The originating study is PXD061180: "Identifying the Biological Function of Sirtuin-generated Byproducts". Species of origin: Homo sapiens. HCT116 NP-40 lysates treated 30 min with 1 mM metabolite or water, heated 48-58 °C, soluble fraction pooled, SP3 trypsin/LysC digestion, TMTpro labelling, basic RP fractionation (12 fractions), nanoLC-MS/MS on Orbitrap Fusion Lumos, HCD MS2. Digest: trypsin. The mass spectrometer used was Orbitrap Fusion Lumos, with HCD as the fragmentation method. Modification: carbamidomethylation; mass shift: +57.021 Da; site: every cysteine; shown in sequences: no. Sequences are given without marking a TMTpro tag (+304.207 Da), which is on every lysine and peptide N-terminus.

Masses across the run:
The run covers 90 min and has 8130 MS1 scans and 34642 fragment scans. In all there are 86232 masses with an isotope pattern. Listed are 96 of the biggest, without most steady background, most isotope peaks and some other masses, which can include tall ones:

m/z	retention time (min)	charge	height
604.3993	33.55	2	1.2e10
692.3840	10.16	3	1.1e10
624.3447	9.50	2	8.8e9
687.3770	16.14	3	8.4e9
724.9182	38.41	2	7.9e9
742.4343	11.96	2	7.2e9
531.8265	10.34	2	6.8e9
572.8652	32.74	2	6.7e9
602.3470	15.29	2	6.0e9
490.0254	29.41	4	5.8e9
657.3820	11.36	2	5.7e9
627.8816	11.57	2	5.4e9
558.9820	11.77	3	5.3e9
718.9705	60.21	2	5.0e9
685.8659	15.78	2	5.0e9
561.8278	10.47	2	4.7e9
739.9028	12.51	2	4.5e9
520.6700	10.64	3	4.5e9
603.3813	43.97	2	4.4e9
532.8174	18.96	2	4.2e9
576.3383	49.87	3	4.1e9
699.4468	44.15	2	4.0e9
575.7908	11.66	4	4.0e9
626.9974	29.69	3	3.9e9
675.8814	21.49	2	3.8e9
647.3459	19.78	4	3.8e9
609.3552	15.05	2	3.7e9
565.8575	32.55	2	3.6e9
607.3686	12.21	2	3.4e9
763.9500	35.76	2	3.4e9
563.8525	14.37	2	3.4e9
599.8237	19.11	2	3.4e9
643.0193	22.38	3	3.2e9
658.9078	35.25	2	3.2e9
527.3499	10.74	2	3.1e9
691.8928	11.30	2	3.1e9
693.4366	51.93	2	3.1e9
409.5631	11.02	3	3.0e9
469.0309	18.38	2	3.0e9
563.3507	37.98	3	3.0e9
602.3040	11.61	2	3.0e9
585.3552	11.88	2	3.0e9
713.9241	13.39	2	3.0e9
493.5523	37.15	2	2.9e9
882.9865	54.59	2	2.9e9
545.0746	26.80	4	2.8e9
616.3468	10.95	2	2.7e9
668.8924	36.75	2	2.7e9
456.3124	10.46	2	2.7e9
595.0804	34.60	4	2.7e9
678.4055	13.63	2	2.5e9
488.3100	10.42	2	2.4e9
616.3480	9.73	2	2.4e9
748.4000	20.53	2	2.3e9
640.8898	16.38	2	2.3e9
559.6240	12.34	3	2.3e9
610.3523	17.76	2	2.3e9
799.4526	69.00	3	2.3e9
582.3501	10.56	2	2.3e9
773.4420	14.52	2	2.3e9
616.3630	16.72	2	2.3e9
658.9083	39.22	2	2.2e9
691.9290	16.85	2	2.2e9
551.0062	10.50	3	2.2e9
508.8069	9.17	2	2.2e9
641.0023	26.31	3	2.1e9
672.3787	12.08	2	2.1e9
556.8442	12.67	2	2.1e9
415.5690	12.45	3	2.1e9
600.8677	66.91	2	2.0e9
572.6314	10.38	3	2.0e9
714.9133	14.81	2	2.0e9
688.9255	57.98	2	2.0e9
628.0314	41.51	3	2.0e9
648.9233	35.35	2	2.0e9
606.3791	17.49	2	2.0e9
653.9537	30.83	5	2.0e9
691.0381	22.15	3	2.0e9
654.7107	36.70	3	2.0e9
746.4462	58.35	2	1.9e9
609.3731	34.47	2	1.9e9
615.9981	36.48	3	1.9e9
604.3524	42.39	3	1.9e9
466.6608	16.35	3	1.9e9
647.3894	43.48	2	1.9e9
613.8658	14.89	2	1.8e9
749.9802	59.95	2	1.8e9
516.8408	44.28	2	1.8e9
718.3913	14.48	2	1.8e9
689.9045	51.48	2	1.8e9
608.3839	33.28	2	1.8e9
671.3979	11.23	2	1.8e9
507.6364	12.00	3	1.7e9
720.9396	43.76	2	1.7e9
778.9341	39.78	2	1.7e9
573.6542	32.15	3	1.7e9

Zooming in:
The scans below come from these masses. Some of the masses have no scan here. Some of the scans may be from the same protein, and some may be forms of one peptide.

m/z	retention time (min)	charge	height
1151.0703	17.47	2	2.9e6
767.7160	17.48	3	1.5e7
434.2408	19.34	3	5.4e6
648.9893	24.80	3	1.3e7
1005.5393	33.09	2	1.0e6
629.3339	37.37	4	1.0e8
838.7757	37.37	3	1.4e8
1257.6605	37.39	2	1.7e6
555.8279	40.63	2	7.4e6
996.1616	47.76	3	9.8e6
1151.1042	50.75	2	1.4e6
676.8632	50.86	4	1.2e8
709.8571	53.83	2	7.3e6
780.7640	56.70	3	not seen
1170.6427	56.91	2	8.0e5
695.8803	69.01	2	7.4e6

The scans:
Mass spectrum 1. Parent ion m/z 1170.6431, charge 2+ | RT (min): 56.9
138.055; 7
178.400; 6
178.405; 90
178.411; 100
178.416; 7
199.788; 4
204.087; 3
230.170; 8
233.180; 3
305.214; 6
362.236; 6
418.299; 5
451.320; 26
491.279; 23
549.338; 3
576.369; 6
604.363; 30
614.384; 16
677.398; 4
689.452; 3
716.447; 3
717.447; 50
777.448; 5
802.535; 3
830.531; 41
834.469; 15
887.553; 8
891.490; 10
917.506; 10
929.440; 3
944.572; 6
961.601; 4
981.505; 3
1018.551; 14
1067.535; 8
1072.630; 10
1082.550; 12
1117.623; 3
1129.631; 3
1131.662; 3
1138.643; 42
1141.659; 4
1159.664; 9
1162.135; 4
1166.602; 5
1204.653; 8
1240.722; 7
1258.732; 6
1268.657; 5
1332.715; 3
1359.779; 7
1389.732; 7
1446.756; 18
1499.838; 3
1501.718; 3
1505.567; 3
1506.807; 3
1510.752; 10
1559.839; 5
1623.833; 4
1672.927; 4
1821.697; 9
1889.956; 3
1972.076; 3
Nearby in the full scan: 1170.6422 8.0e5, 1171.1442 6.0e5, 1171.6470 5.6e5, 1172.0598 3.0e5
Candidate sequences:
1) GEILIGGQSVTM[Oxidation]GYYK: 0.99
Peaks accounted for:
- whole tag, 305.214
- b1, 362.236
- y1, 451.320
- b2, 491.279
- a3, 576.369
- b3, 604.363
- y2, 614.384
- a4, 689.452
- b4, 717.447
- y3, 777.448
- a5, 802.535
- b5, 830.531
- y4, 834.469
- b6, 887.553
- y5-CH4SO, 917.506
- b7, 944.572
- y5, 981.505
- y6-CH4SO, 1018.551
- b8, 1072.630
- y6, 1082.550
- y7-CH4SO, 1117.623
- a9, 1131.662
- precursor-CH4SO++, 1138.643
- b9-H2O, 1141.659
- b9, 1159.664
- precursor-NH3++, 1162.135
- y8-CH4SO, 1204.653
- b10-H2O, 1240.722
- b10, 1258.732
- y8, 1268.657
- y9-CH4SO, 1332.715
- b11, 1359.779
- y10-CH4SO, 1389.732
- y11-CH4SO, 1446.756
- b13-CH4SO, 1499.838
- b12, 1506.807
- y11, 1510.752
- y12-CH4SO, 1559.839
- y12, 1623.833
- y13-CH4SO, 1672.927
- b15, 1889.956

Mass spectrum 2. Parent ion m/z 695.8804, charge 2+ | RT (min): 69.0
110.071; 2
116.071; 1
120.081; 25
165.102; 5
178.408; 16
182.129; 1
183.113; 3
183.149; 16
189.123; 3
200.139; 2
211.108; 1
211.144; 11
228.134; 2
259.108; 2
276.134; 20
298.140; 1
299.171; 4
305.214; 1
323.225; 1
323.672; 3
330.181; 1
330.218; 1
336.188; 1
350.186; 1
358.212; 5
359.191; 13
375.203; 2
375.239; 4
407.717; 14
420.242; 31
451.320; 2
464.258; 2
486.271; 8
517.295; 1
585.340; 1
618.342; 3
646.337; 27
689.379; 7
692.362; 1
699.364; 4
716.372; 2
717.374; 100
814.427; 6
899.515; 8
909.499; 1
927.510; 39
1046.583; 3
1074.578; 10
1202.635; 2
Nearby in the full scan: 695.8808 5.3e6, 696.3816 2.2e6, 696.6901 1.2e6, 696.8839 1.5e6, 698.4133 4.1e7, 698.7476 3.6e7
Candidate sequences:
1) DPEAPIFQVA: 0.99
Peaks accounted for:
- imm. F, 120.081
- internal-PI-CO, 183.149
- y2, 189.123
- internal-QV-CO, 200.139
- internal-PI, 211.144
- internal-QV, 228.134
- internal-FQ, 276.134
- internal-PEA, 298.140
- y3-H2O, 299.171
- whole tag, 305.214
- internal-PIF, 358.212
- internal-FQV, 375.203
- b1, 420.242
- internal-PIFQ, 486.271
- b2, 517.295
- internal-PIFQV, 585.340
- a3, 618.342
- b3, 646.337
- a4, 689.379
- b4-H2O, 699.364
- b4, 717.374
- b5, 814.427
- a6, 899.515
- b6-H2O, 909.499
- b6, 927.510
- a7, 1046.583
- b7, 1074.578
- b8, 1202.635

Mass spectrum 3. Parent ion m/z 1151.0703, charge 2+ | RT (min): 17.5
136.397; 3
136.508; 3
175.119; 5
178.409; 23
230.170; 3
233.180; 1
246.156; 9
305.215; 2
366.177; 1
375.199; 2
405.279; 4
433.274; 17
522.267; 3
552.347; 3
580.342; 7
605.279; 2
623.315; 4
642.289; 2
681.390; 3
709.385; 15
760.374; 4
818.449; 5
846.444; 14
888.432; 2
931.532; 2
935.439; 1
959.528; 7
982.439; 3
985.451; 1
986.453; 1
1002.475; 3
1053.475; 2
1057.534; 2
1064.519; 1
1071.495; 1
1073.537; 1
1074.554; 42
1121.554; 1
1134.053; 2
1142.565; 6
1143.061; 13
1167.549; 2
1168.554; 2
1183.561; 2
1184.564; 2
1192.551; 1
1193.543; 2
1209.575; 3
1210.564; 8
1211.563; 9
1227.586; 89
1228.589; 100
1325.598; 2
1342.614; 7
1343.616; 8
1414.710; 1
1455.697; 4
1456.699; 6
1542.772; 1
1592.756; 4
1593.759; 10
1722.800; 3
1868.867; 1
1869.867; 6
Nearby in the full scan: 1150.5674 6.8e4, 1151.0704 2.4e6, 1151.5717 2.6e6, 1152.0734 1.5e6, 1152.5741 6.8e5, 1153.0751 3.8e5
Candidate sequences:
1) QFEHLDPQNQHTFEAR: 0.99
Peaks accounted for:
- y1, 175.119
- y2, 246.156
- whole tag, 305.215
- internal-HLD, 366.177
- y3, 375.199
- a1, 405.279
- b1, 433.274
- y4, 522.267
- a2, 552.347
- b2, 580.342
- internal-PQNQH, 605.279
- y5, 623.315
- a3, 681.390
- b3, 709.385
- y6, 760.374
- a4, 818.449
- b4, 846.444
- y7, 888.432
- a5, 931.532
- b5, 959.528
- y8-NH3, 985.451
- y8-NH3 M+1, 986.453
- y8, 1002.475
- b6-NH3, 1057.534
- b6, 1074.554
- precursor-NH3++, 1142.565
- precursor-NH3++ M+1, 1143.061
- y10-H2O, 1209.575
- y10-NH3, 1210.564
- y10-NH3 M+1, 1211.563
- y10, 1227.586
- y10 M+1, 1228.589
- y11-NH3, 1325.598
- y11, 1342.614
- y11 M+1, 1343.616
- y12, 1455.697
- y12 M+1, 1456.699
- y13, 1592.756
- y15, 1868.867

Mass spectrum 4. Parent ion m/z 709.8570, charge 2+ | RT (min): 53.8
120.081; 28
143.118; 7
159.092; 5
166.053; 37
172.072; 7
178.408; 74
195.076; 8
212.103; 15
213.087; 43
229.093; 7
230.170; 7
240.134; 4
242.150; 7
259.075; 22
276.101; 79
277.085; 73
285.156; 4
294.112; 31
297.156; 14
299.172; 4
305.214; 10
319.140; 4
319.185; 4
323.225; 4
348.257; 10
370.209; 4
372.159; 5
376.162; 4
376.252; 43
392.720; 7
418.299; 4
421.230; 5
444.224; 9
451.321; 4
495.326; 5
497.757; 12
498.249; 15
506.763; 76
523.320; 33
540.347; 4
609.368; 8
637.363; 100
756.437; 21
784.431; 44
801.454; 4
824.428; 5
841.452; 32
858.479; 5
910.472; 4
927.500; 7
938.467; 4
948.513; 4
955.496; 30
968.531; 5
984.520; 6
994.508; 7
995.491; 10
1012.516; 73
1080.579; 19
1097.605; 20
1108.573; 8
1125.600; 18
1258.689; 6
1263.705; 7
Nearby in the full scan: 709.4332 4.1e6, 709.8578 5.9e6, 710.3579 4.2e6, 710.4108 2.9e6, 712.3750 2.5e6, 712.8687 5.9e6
Candidate sequences:
1) AFNFGNGLQM[Oxidation]: 0.99
Peaks accounted for:
- imm. F, 120.081
- y1, 166.053
- internal-GN, 172.072
- internal-GNG, 229.093
- internal-LQ, 242.150
- y2-H2O, 276.101
- y2-NH3, 277.085
- internal-NGL, 285.156
- y2, 294.112
- internal-GLQ, 299.172
- whole tag, 305.214
- internal-NFG, 319.140
- a1, 348.257
- internal-FGNG, 376.162
- b1, 376.252
- a2, 495.326
- b2, 523.320
- a3, 609.368
- b3, 637.363
- a4, 756.437
- b4, 784.431
- b5-NH3, 824.428
- b5, 841.452
- a6, 927.500
- b6-NH3, 938.467
- b6, 955.496
- a7, 984.520
- b7-H2O, 994.508
- b7-NH3, 995.491
- b7, 1012.516
- a8, 1097.605
- b8-NH3, 1108.573
- b8, 1125.600

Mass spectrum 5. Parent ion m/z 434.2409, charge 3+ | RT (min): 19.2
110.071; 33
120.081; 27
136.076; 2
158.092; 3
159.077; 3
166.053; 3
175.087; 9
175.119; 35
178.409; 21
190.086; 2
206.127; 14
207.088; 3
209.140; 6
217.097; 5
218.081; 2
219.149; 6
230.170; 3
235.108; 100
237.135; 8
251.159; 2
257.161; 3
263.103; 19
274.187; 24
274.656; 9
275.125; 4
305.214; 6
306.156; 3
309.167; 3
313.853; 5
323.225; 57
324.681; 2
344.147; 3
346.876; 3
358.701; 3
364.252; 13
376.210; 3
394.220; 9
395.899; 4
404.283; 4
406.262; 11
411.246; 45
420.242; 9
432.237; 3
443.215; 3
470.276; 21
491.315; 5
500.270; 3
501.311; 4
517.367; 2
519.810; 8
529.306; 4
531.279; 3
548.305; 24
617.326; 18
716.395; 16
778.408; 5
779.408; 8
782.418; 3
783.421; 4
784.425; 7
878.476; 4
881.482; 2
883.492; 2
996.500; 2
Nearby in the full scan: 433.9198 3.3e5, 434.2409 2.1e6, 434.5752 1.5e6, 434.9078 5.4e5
Candidate sequences:
1) DFVSHHVR: 0.98
Peaks accounted for:
- imm. H, 110.071
- imm. F, 120.081
- y1-NH3, 158.092
- y1, 175.119
- y3++, 206.127
- internal-HV-CO, 209.140
- internal-HV, 237.135
- y2-NH3, 257.161
- y2, 274.187
- y4++, 274.656
- internal-HH, 275.125
- whole tag, 305.214
- y5-H2O++, 309.167
- y6-H2O++, 358.701
- y3-NH3, 394.220
- y3, 411.246
- b1, 420.242
- y7-H2O++, 432.237
- y4-NH3, 531.279
- y4, 548.305
- y5-H2O, 617.326
- y6-H2O, 716.395
- y7, 881.482

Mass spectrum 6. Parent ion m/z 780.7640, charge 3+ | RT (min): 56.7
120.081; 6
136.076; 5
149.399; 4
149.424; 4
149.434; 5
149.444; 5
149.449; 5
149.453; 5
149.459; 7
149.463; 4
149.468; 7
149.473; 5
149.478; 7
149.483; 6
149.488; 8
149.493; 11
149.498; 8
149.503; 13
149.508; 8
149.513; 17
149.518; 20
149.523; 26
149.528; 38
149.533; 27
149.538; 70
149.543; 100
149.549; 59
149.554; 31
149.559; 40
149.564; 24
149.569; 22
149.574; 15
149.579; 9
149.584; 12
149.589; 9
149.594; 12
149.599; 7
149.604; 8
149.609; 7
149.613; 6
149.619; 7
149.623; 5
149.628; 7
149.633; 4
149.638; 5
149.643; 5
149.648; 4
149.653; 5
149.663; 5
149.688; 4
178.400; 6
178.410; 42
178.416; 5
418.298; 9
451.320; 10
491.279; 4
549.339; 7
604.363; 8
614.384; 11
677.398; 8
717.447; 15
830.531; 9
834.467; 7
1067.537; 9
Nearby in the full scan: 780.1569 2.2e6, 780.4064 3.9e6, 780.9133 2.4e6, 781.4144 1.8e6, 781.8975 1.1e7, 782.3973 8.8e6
Same neutral mass as scan 1, at another charge and at about the same time. The peaks in common include that scan's b2, b3, b4, b5, y1, y2 and y4.
Candidate sequences:
1) GEILIGGQSVTM[Oxidation]GYYK: 0.90
Peaks accounted for:
- imm. Y, 136.076
- y1, 451.320
- b2, 491.279
- b3, 604.363
- y2, 614.384
- b4, 717.447
- b5, 830.531
- y4, 834.467

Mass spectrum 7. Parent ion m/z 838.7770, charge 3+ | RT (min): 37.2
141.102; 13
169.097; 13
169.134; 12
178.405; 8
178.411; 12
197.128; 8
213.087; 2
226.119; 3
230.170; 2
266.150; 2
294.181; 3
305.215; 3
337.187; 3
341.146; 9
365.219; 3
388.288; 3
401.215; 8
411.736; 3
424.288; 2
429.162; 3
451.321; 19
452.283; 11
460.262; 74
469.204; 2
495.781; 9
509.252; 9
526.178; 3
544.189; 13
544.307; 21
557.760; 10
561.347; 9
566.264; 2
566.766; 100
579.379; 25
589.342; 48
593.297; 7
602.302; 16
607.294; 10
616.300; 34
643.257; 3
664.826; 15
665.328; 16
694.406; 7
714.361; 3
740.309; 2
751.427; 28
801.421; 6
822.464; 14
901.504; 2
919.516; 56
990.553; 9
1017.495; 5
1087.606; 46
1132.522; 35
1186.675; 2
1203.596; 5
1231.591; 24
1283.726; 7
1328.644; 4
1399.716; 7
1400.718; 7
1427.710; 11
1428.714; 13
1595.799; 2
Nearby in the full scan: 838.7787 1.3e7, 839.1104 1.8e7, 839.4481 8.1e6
Candidate sequences:
1) FHPDTDDVPVPAPAGDQK: 0.99
Peaks accounted for:
- internal-PA-CO, 141.102
- internal-PA, 169.097
- internal-VP-CO, 169.134
- internal-VP, 197.128
- internal-PD, 213.087
- internal-PAG, 226.119
- internal-PAP, 266.150
- internal-PVP, 294.181
- whole tag, 305.215
- internal-PAPA, 337.187
- internal-PAGD, 341.146
- internal-PVPA, 365.219
- b4++, 401.215
- y5++, 411.736
- a1, 424.288
- internal-PDTD, 429.162
- y1, 451.321
- b1, 452.283
- y6++, 460.262
- internal-PAGDQ, 469.204
- y7++, 495.781
- b6++, 509.252
- internal-PDTDD, 544.189
- y8++, 544.307
- b7-H2O++, 557.760
- a2, 561.347
- b7++, 566.766
- y2, 579.379
- b2, 589.342
- b8-H2O++, 607.294
- b8++, 616.300
- internal-PDTDDV, 643.257
- b9++, 664.826
- b9++ M+1, 665.328
- y3, 694.406
- b10++, 714.361
- y4, 751.427
- b4, 801.421
- y5, 822.464
- y6-H2O, 901.504
- y6, 919.516
- y7, 990.553
- b6, 1017.495
- y8, 1087.606
- b7, 1132.522
- y9, 1186.675
- a8, 1203.596
- b8, 1231.591
- y10, 1283.726
- b9, 1328.644
- a10, 1399.716
- a10 M+1, 1400.718
- b10, 1427.710
- b10 M+1, 1428.714
- b12, 1595.799

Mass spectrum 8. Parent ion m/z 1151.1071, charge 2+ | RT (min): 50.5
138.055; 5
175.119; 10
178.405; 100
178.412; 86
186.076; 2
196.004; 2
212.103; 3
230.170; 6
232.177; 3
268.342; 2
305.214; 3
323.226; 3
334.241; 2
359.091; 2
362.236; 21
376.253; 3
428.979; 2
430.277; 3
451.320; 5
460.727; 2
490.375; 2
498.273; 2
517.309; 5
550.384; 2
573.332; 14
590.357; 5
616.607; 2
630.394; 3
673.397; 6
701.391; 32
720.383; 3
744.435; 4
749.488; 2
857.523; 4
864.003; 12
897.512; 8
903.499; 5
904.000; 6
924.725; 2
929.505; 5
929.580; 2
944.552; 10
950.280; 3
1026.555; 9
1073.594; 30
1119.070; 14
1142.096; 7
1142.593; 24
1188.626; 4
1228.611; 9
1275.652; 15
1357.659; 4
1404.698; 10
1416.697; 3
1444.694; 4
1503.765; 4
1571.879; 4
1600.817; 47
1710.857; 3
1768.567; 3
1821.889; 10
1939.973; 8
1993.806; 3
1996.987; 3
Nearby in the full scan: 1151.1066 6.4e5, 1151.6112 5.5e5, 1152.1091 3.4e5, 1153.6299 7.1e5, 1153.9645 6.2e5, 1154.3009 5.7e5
Candidate sequences:
1) GPNQPVESDESLGGLSAALR: 0.99
Peaks accounted for:
- y1, 175.119
- internal-PN, 212.103
- whole tag, 305.214
- a1, 334.241
- b1, 362.236
- y4, 430.277
- y5, 517.309
- b3, 573.332
- y6, 630.394
- a4, 673.397
- b4, 701.391
- y8, 744.435
- y9, 857.523
- b6, 897.512
- y10, 944.552
- b7, 1026.555
- y11, 1073.594
- precursor-H2O++, 1142.096
- precursor-NH3++, 1142.593
- y12, 1188.626
- b9, 1228.611
- y13, 1275.652
- b10, 1357.659
- y14, 1404.698
- a11, 1416.697
- b11, 1444.694
- y15, 1503.765
- y16, 1600.817
- y17-H2O, 1710.857
- y19, 1939.973
- b18-NH3, 1996.987

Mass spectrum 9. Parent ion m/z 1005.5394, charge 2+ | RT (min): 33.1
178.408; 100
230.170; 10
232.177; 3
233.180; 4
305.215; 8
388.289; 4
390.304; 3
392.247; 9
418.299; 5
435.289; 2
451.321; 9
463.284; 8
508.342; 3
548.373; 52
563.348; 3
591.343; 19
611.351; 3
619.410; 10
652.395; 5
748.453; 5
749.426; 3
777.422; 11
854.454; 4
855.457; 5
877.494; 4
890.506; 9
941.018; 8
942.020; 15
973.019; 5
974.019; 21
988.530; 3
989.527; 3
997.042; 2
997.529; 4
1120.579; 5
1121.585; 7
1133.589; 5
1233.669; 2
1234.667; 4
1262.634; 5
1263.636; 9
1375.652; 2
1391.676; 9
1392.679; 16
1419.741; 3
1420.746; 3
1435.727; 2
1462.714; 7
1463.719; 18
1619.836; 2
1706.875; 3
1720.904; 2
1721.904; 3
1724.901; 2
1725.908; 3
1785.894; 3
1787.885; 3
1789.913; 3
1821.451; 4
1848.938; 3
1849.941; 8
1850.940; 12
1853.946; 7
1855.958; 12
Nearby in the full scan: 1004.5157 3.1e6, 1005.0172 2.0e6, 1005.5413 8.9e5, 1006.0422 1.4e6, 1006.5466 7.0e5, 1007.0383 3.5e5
Candidate sequences:
1) SAQWLDQEEAPK: 0.99
Peaks accounted for:
- whole tag, 305.215
- b1, 392.247
- a2, 435.289
- y1, 451.321
- b2, 463.284
- y2, 548.373
- a3, 563.348
- b3, 591.343
- y3, 619.410
- y4, 748.453
- a4, 749.426
- b4, 777.422
- y5, 877.494
- b5, 890.506
- y6-NH3, 988.530
- y6-NH3 M+1, 989.527
- y7, 1120.579
- b7, 1133.589
- y8, 1233.669
- b8, 1262.634
- b9, 1391.676
- y9, 1419.741
- y9 M+1, 1420.746
- b10, 1462.714

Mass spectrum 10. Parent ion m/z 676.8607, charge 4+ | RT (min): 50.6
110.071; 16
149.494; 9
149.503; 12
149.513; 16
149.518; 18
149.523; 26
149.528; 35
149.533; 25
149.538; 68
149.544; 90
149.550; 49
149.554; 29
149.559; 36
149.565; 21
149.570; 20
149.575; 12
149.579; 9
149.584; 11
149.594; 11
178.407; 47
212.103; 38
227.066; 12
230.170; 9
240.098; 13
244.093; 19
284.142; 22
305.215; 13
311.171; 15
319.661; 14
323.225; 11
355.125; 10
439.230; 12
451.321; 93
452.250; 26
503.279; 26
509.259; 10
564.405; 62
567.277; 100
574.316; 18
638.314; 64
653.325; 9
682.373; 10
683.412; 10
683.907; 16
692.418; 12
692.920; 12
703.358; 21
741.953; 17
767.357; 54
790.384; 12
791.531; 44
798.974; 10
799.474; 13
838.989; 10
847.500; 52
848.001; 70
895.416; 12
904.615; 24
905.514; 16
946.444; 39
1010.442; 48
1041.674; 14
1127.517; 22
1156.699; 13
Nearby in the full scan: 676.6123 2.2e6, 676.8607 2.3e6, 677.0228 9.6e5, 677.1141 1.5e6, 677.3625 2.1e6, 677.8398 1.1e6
Candidate sequences:
1) M[Oxidation]DAEQDPNVQVDHLNLLK isolated at M+1: 0.65
2) M[Oxidation]DAEQDPN[Deamidated]VQVDHLNLLK: 0.20
Deamidation and a 13C precursor both add about 1 Da.
Peaks accounted for under the best match:
- imm. H, 110.071
- internal-PN, 212.103
- internal-QD, 244.093
- whole tag, 305.215
- internal-PNV, 311.171
- internal-PNVQ, 439.230
- y1, 451.321
- b1, 452.250
- b2-CH4SO, 503.279
- y2, 564.405
- b2, 567.277
- b3-CH4SO, 574.316
- b3, 638.314
- internal-PNVQVD, 653.325
- y9-H2O++, 683.412
- y9-NH3++, 683.907
- y9++, 692.418
- y9++ M+1, 692.920
- b4-CH4SO, 703.358
- y10++, 741.953
- b4, 767.357
- y4, 791.531
- y11++, 798.974
- y11++ M+1, 799.474
- y12-NH3++, 838.989
- y12++, 847.500
- y12++ M+1, 848.001
- b5, 895.416
- y5, 904.615
- b6-CH4SO, 946.444
- b6, 1010.442
- y6, 1041.674
- y7, 1156.699

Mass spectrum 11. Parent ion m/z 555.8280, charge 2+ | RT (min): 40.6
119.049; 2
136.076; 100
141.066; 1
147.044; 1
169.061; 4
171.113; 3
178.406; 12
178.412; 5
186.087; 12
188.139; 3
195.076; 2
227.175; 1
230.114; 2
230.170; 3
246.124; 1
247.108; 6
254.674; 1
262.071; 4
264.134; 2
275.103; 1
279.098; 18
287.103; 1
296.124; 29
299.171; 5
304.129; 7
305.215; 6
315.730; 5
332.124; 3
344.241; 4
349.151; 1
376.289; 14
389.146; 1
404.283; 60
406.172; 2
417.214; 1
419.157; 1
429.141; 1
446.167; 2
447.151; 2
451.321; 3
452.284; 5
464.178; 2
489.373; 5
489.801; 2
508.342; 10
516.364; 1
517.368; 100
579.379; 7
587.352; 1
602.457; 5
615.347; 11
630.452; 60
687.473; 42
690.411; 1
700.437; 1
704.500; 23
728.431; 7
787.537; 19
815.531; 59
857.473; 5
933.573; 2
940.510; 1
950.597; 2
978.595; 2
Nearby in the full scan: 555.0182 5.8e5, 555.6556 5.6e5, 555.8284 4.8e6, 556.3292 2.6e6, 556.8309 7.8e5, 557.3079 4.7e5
Candidate sequences:
1) VILGQYN: 0.98
Peaks accounted for:
- imm. Y, 136.076
- internal-LG, 171.113
- internal-GQ, 186.087
- internal-IL, 227.175
- y2-NH3, 279.098
- y2, 296.124
- internal-LGQ, 299.171
- whole tag, 305.215
- internal-GQY, 349.151
- a1, 376.289
- b1, 404.283
- y3-H2O, 406.172
- y4-NH3, 464.178
- a2, 489.373
- b2, 517.368
- a3, 602.457
- b3, 630.452
- b4, 687.473
- a5, 787.537
- b5, 815.531
- a6, 950.597
- b6, 978.595

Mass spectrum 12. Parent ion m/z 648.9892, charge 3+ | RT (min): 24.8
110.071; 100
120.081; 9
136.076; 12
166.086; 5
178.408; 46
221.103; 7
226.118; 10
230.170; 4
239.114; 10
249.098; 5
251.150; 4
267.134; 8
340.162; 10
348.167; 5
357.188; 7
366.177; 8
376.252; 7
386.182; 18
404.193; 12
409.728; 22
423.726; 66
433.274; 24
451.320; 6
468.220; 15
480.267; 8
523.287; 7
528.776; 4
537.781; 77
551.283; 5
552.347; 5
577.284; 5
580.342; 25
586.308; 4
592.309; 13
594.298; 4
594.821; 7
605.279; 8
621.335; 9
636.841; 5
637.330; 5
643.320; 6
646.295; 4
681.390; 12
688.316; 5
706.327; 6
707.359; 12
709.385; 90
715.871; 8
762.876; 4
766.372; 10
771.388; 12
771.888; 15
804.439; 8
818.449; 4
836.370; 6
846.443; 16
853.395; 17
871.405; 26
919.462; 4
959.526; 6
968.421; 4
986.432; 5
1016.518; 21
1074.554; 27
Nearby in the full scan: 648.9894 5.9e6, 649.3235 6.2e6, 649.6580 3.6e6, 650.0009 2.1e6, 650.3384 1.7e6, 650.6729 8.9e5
Compared with scan 3, this peptide measures about 356.18 Da lighter. The peaks in common include that scan's b1, b2, b3, b4, b5 and b6. Shifted by that mass: scan 3's y4 to 166.086 (y1 here), y5 to 267.134 (y2 here), y6 to 404.193 (y3 here), y8 to 646.295 (y5 here), y10 to 871.405 (y7 here).
Candidate sequences:
1) QFEHLDPQNQHTF: 0.99
Peaks accounted for:
- imm. H, 110.071
- imm. F, 120.081
- y1, 166.086
- internal-HT-H2O, 221.103
- internal-PQ, 226.118
- internal-HT, 239.114
- internal-HL, 251.150
- y2, 267.134
- internal-PQN, 340.162
- internal-HLD, 366.177
- y3-H2O, 386.182
- y3, 404.193
- b4++, 423.726
- b1, 433.274
- internal-PQNQ, 468.220
- b5++, 480.267
- b6-H2O++, 528.776
- b6++, 537.781
- a2, 552.347
- b2, 580.342
- b7++, 586.308
- internal-PQNQH, 605.279
- precursor-NH3+++, 643.320
- y5, 646.295
- a3, 681.390
- internal-PQNQHT, 706.327
- b9++, 707.359
- b3, 709.385
- b10-NH3++, 762.876
- b10++, 771.388
- b10++ M+1, 771.888
- a4, 818.449
- b4, 846.443
- y7-H2O, 853.395
- y7, 871.405
- b5, 959.526
- y8-H2O, 968.421
- y8, 986.432
- b6, 1074.554

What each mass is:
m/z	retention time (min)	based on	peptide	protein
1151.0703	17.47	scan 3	QFEHLDPQNQHTFEAR	NUCB1
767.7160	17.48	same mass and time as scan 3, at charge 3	QFEHLDPQNQHTFEAR	NUCB1
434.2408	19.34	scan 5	DFVSHHVR	NUCB1
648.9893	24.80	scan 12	QFEHLDPQNQHTF	NUCB1
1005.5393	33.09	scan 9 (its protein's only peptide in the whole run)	SAQWLDQEEAPK	SETMAR (rests on one peptide)
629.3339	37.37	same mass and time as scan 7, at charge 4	FHPDTDDVPVPAPAGDQK	NUCB1
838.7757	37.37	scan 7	FHPDTDDVPVPAPAGDQK	NUCB1
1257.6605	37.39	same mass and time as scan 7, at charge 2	FHPDTDDVPVPAPAGDQK	NUCB1
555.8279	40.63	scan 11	VILGQYN	ACSL3
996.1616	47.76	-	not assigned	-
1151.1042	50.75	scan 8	GPNQPVESDESLGGLSAALR	IRAK1
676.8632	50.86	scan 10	M[Oxidation]DAEQDPNVQVDHLNLLK isolated at M+1 (uncertain)	NUCB1
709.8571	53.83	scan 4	AFNFGNGLQM[Oxidation]	ACSL3
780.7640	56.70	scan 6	GEILIGGQSVTM[Oxidation]GYYK	ACSL3
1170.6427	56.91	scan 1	GEILIGGQSVTM[Oxidation]GYYK	ACSL3
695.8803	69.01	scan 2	DPEAPIFQVA	ETFA

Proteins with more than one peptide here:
- Scans 1, 4, 6 and 11: 3 peptides of Fatty acid CoA ligase Acsl3 (ACSL3, O95573). These scans cover residues 127-133, 144-153 and 526-541 of its 720 residues.
- Scans 3, 5, 7, 10 and 12: 5 peptides of Nucleobindin-1 (NUCB1, Q02818). These scans cover residues 90-97, 119-152 and 422-439 of its 461 residues.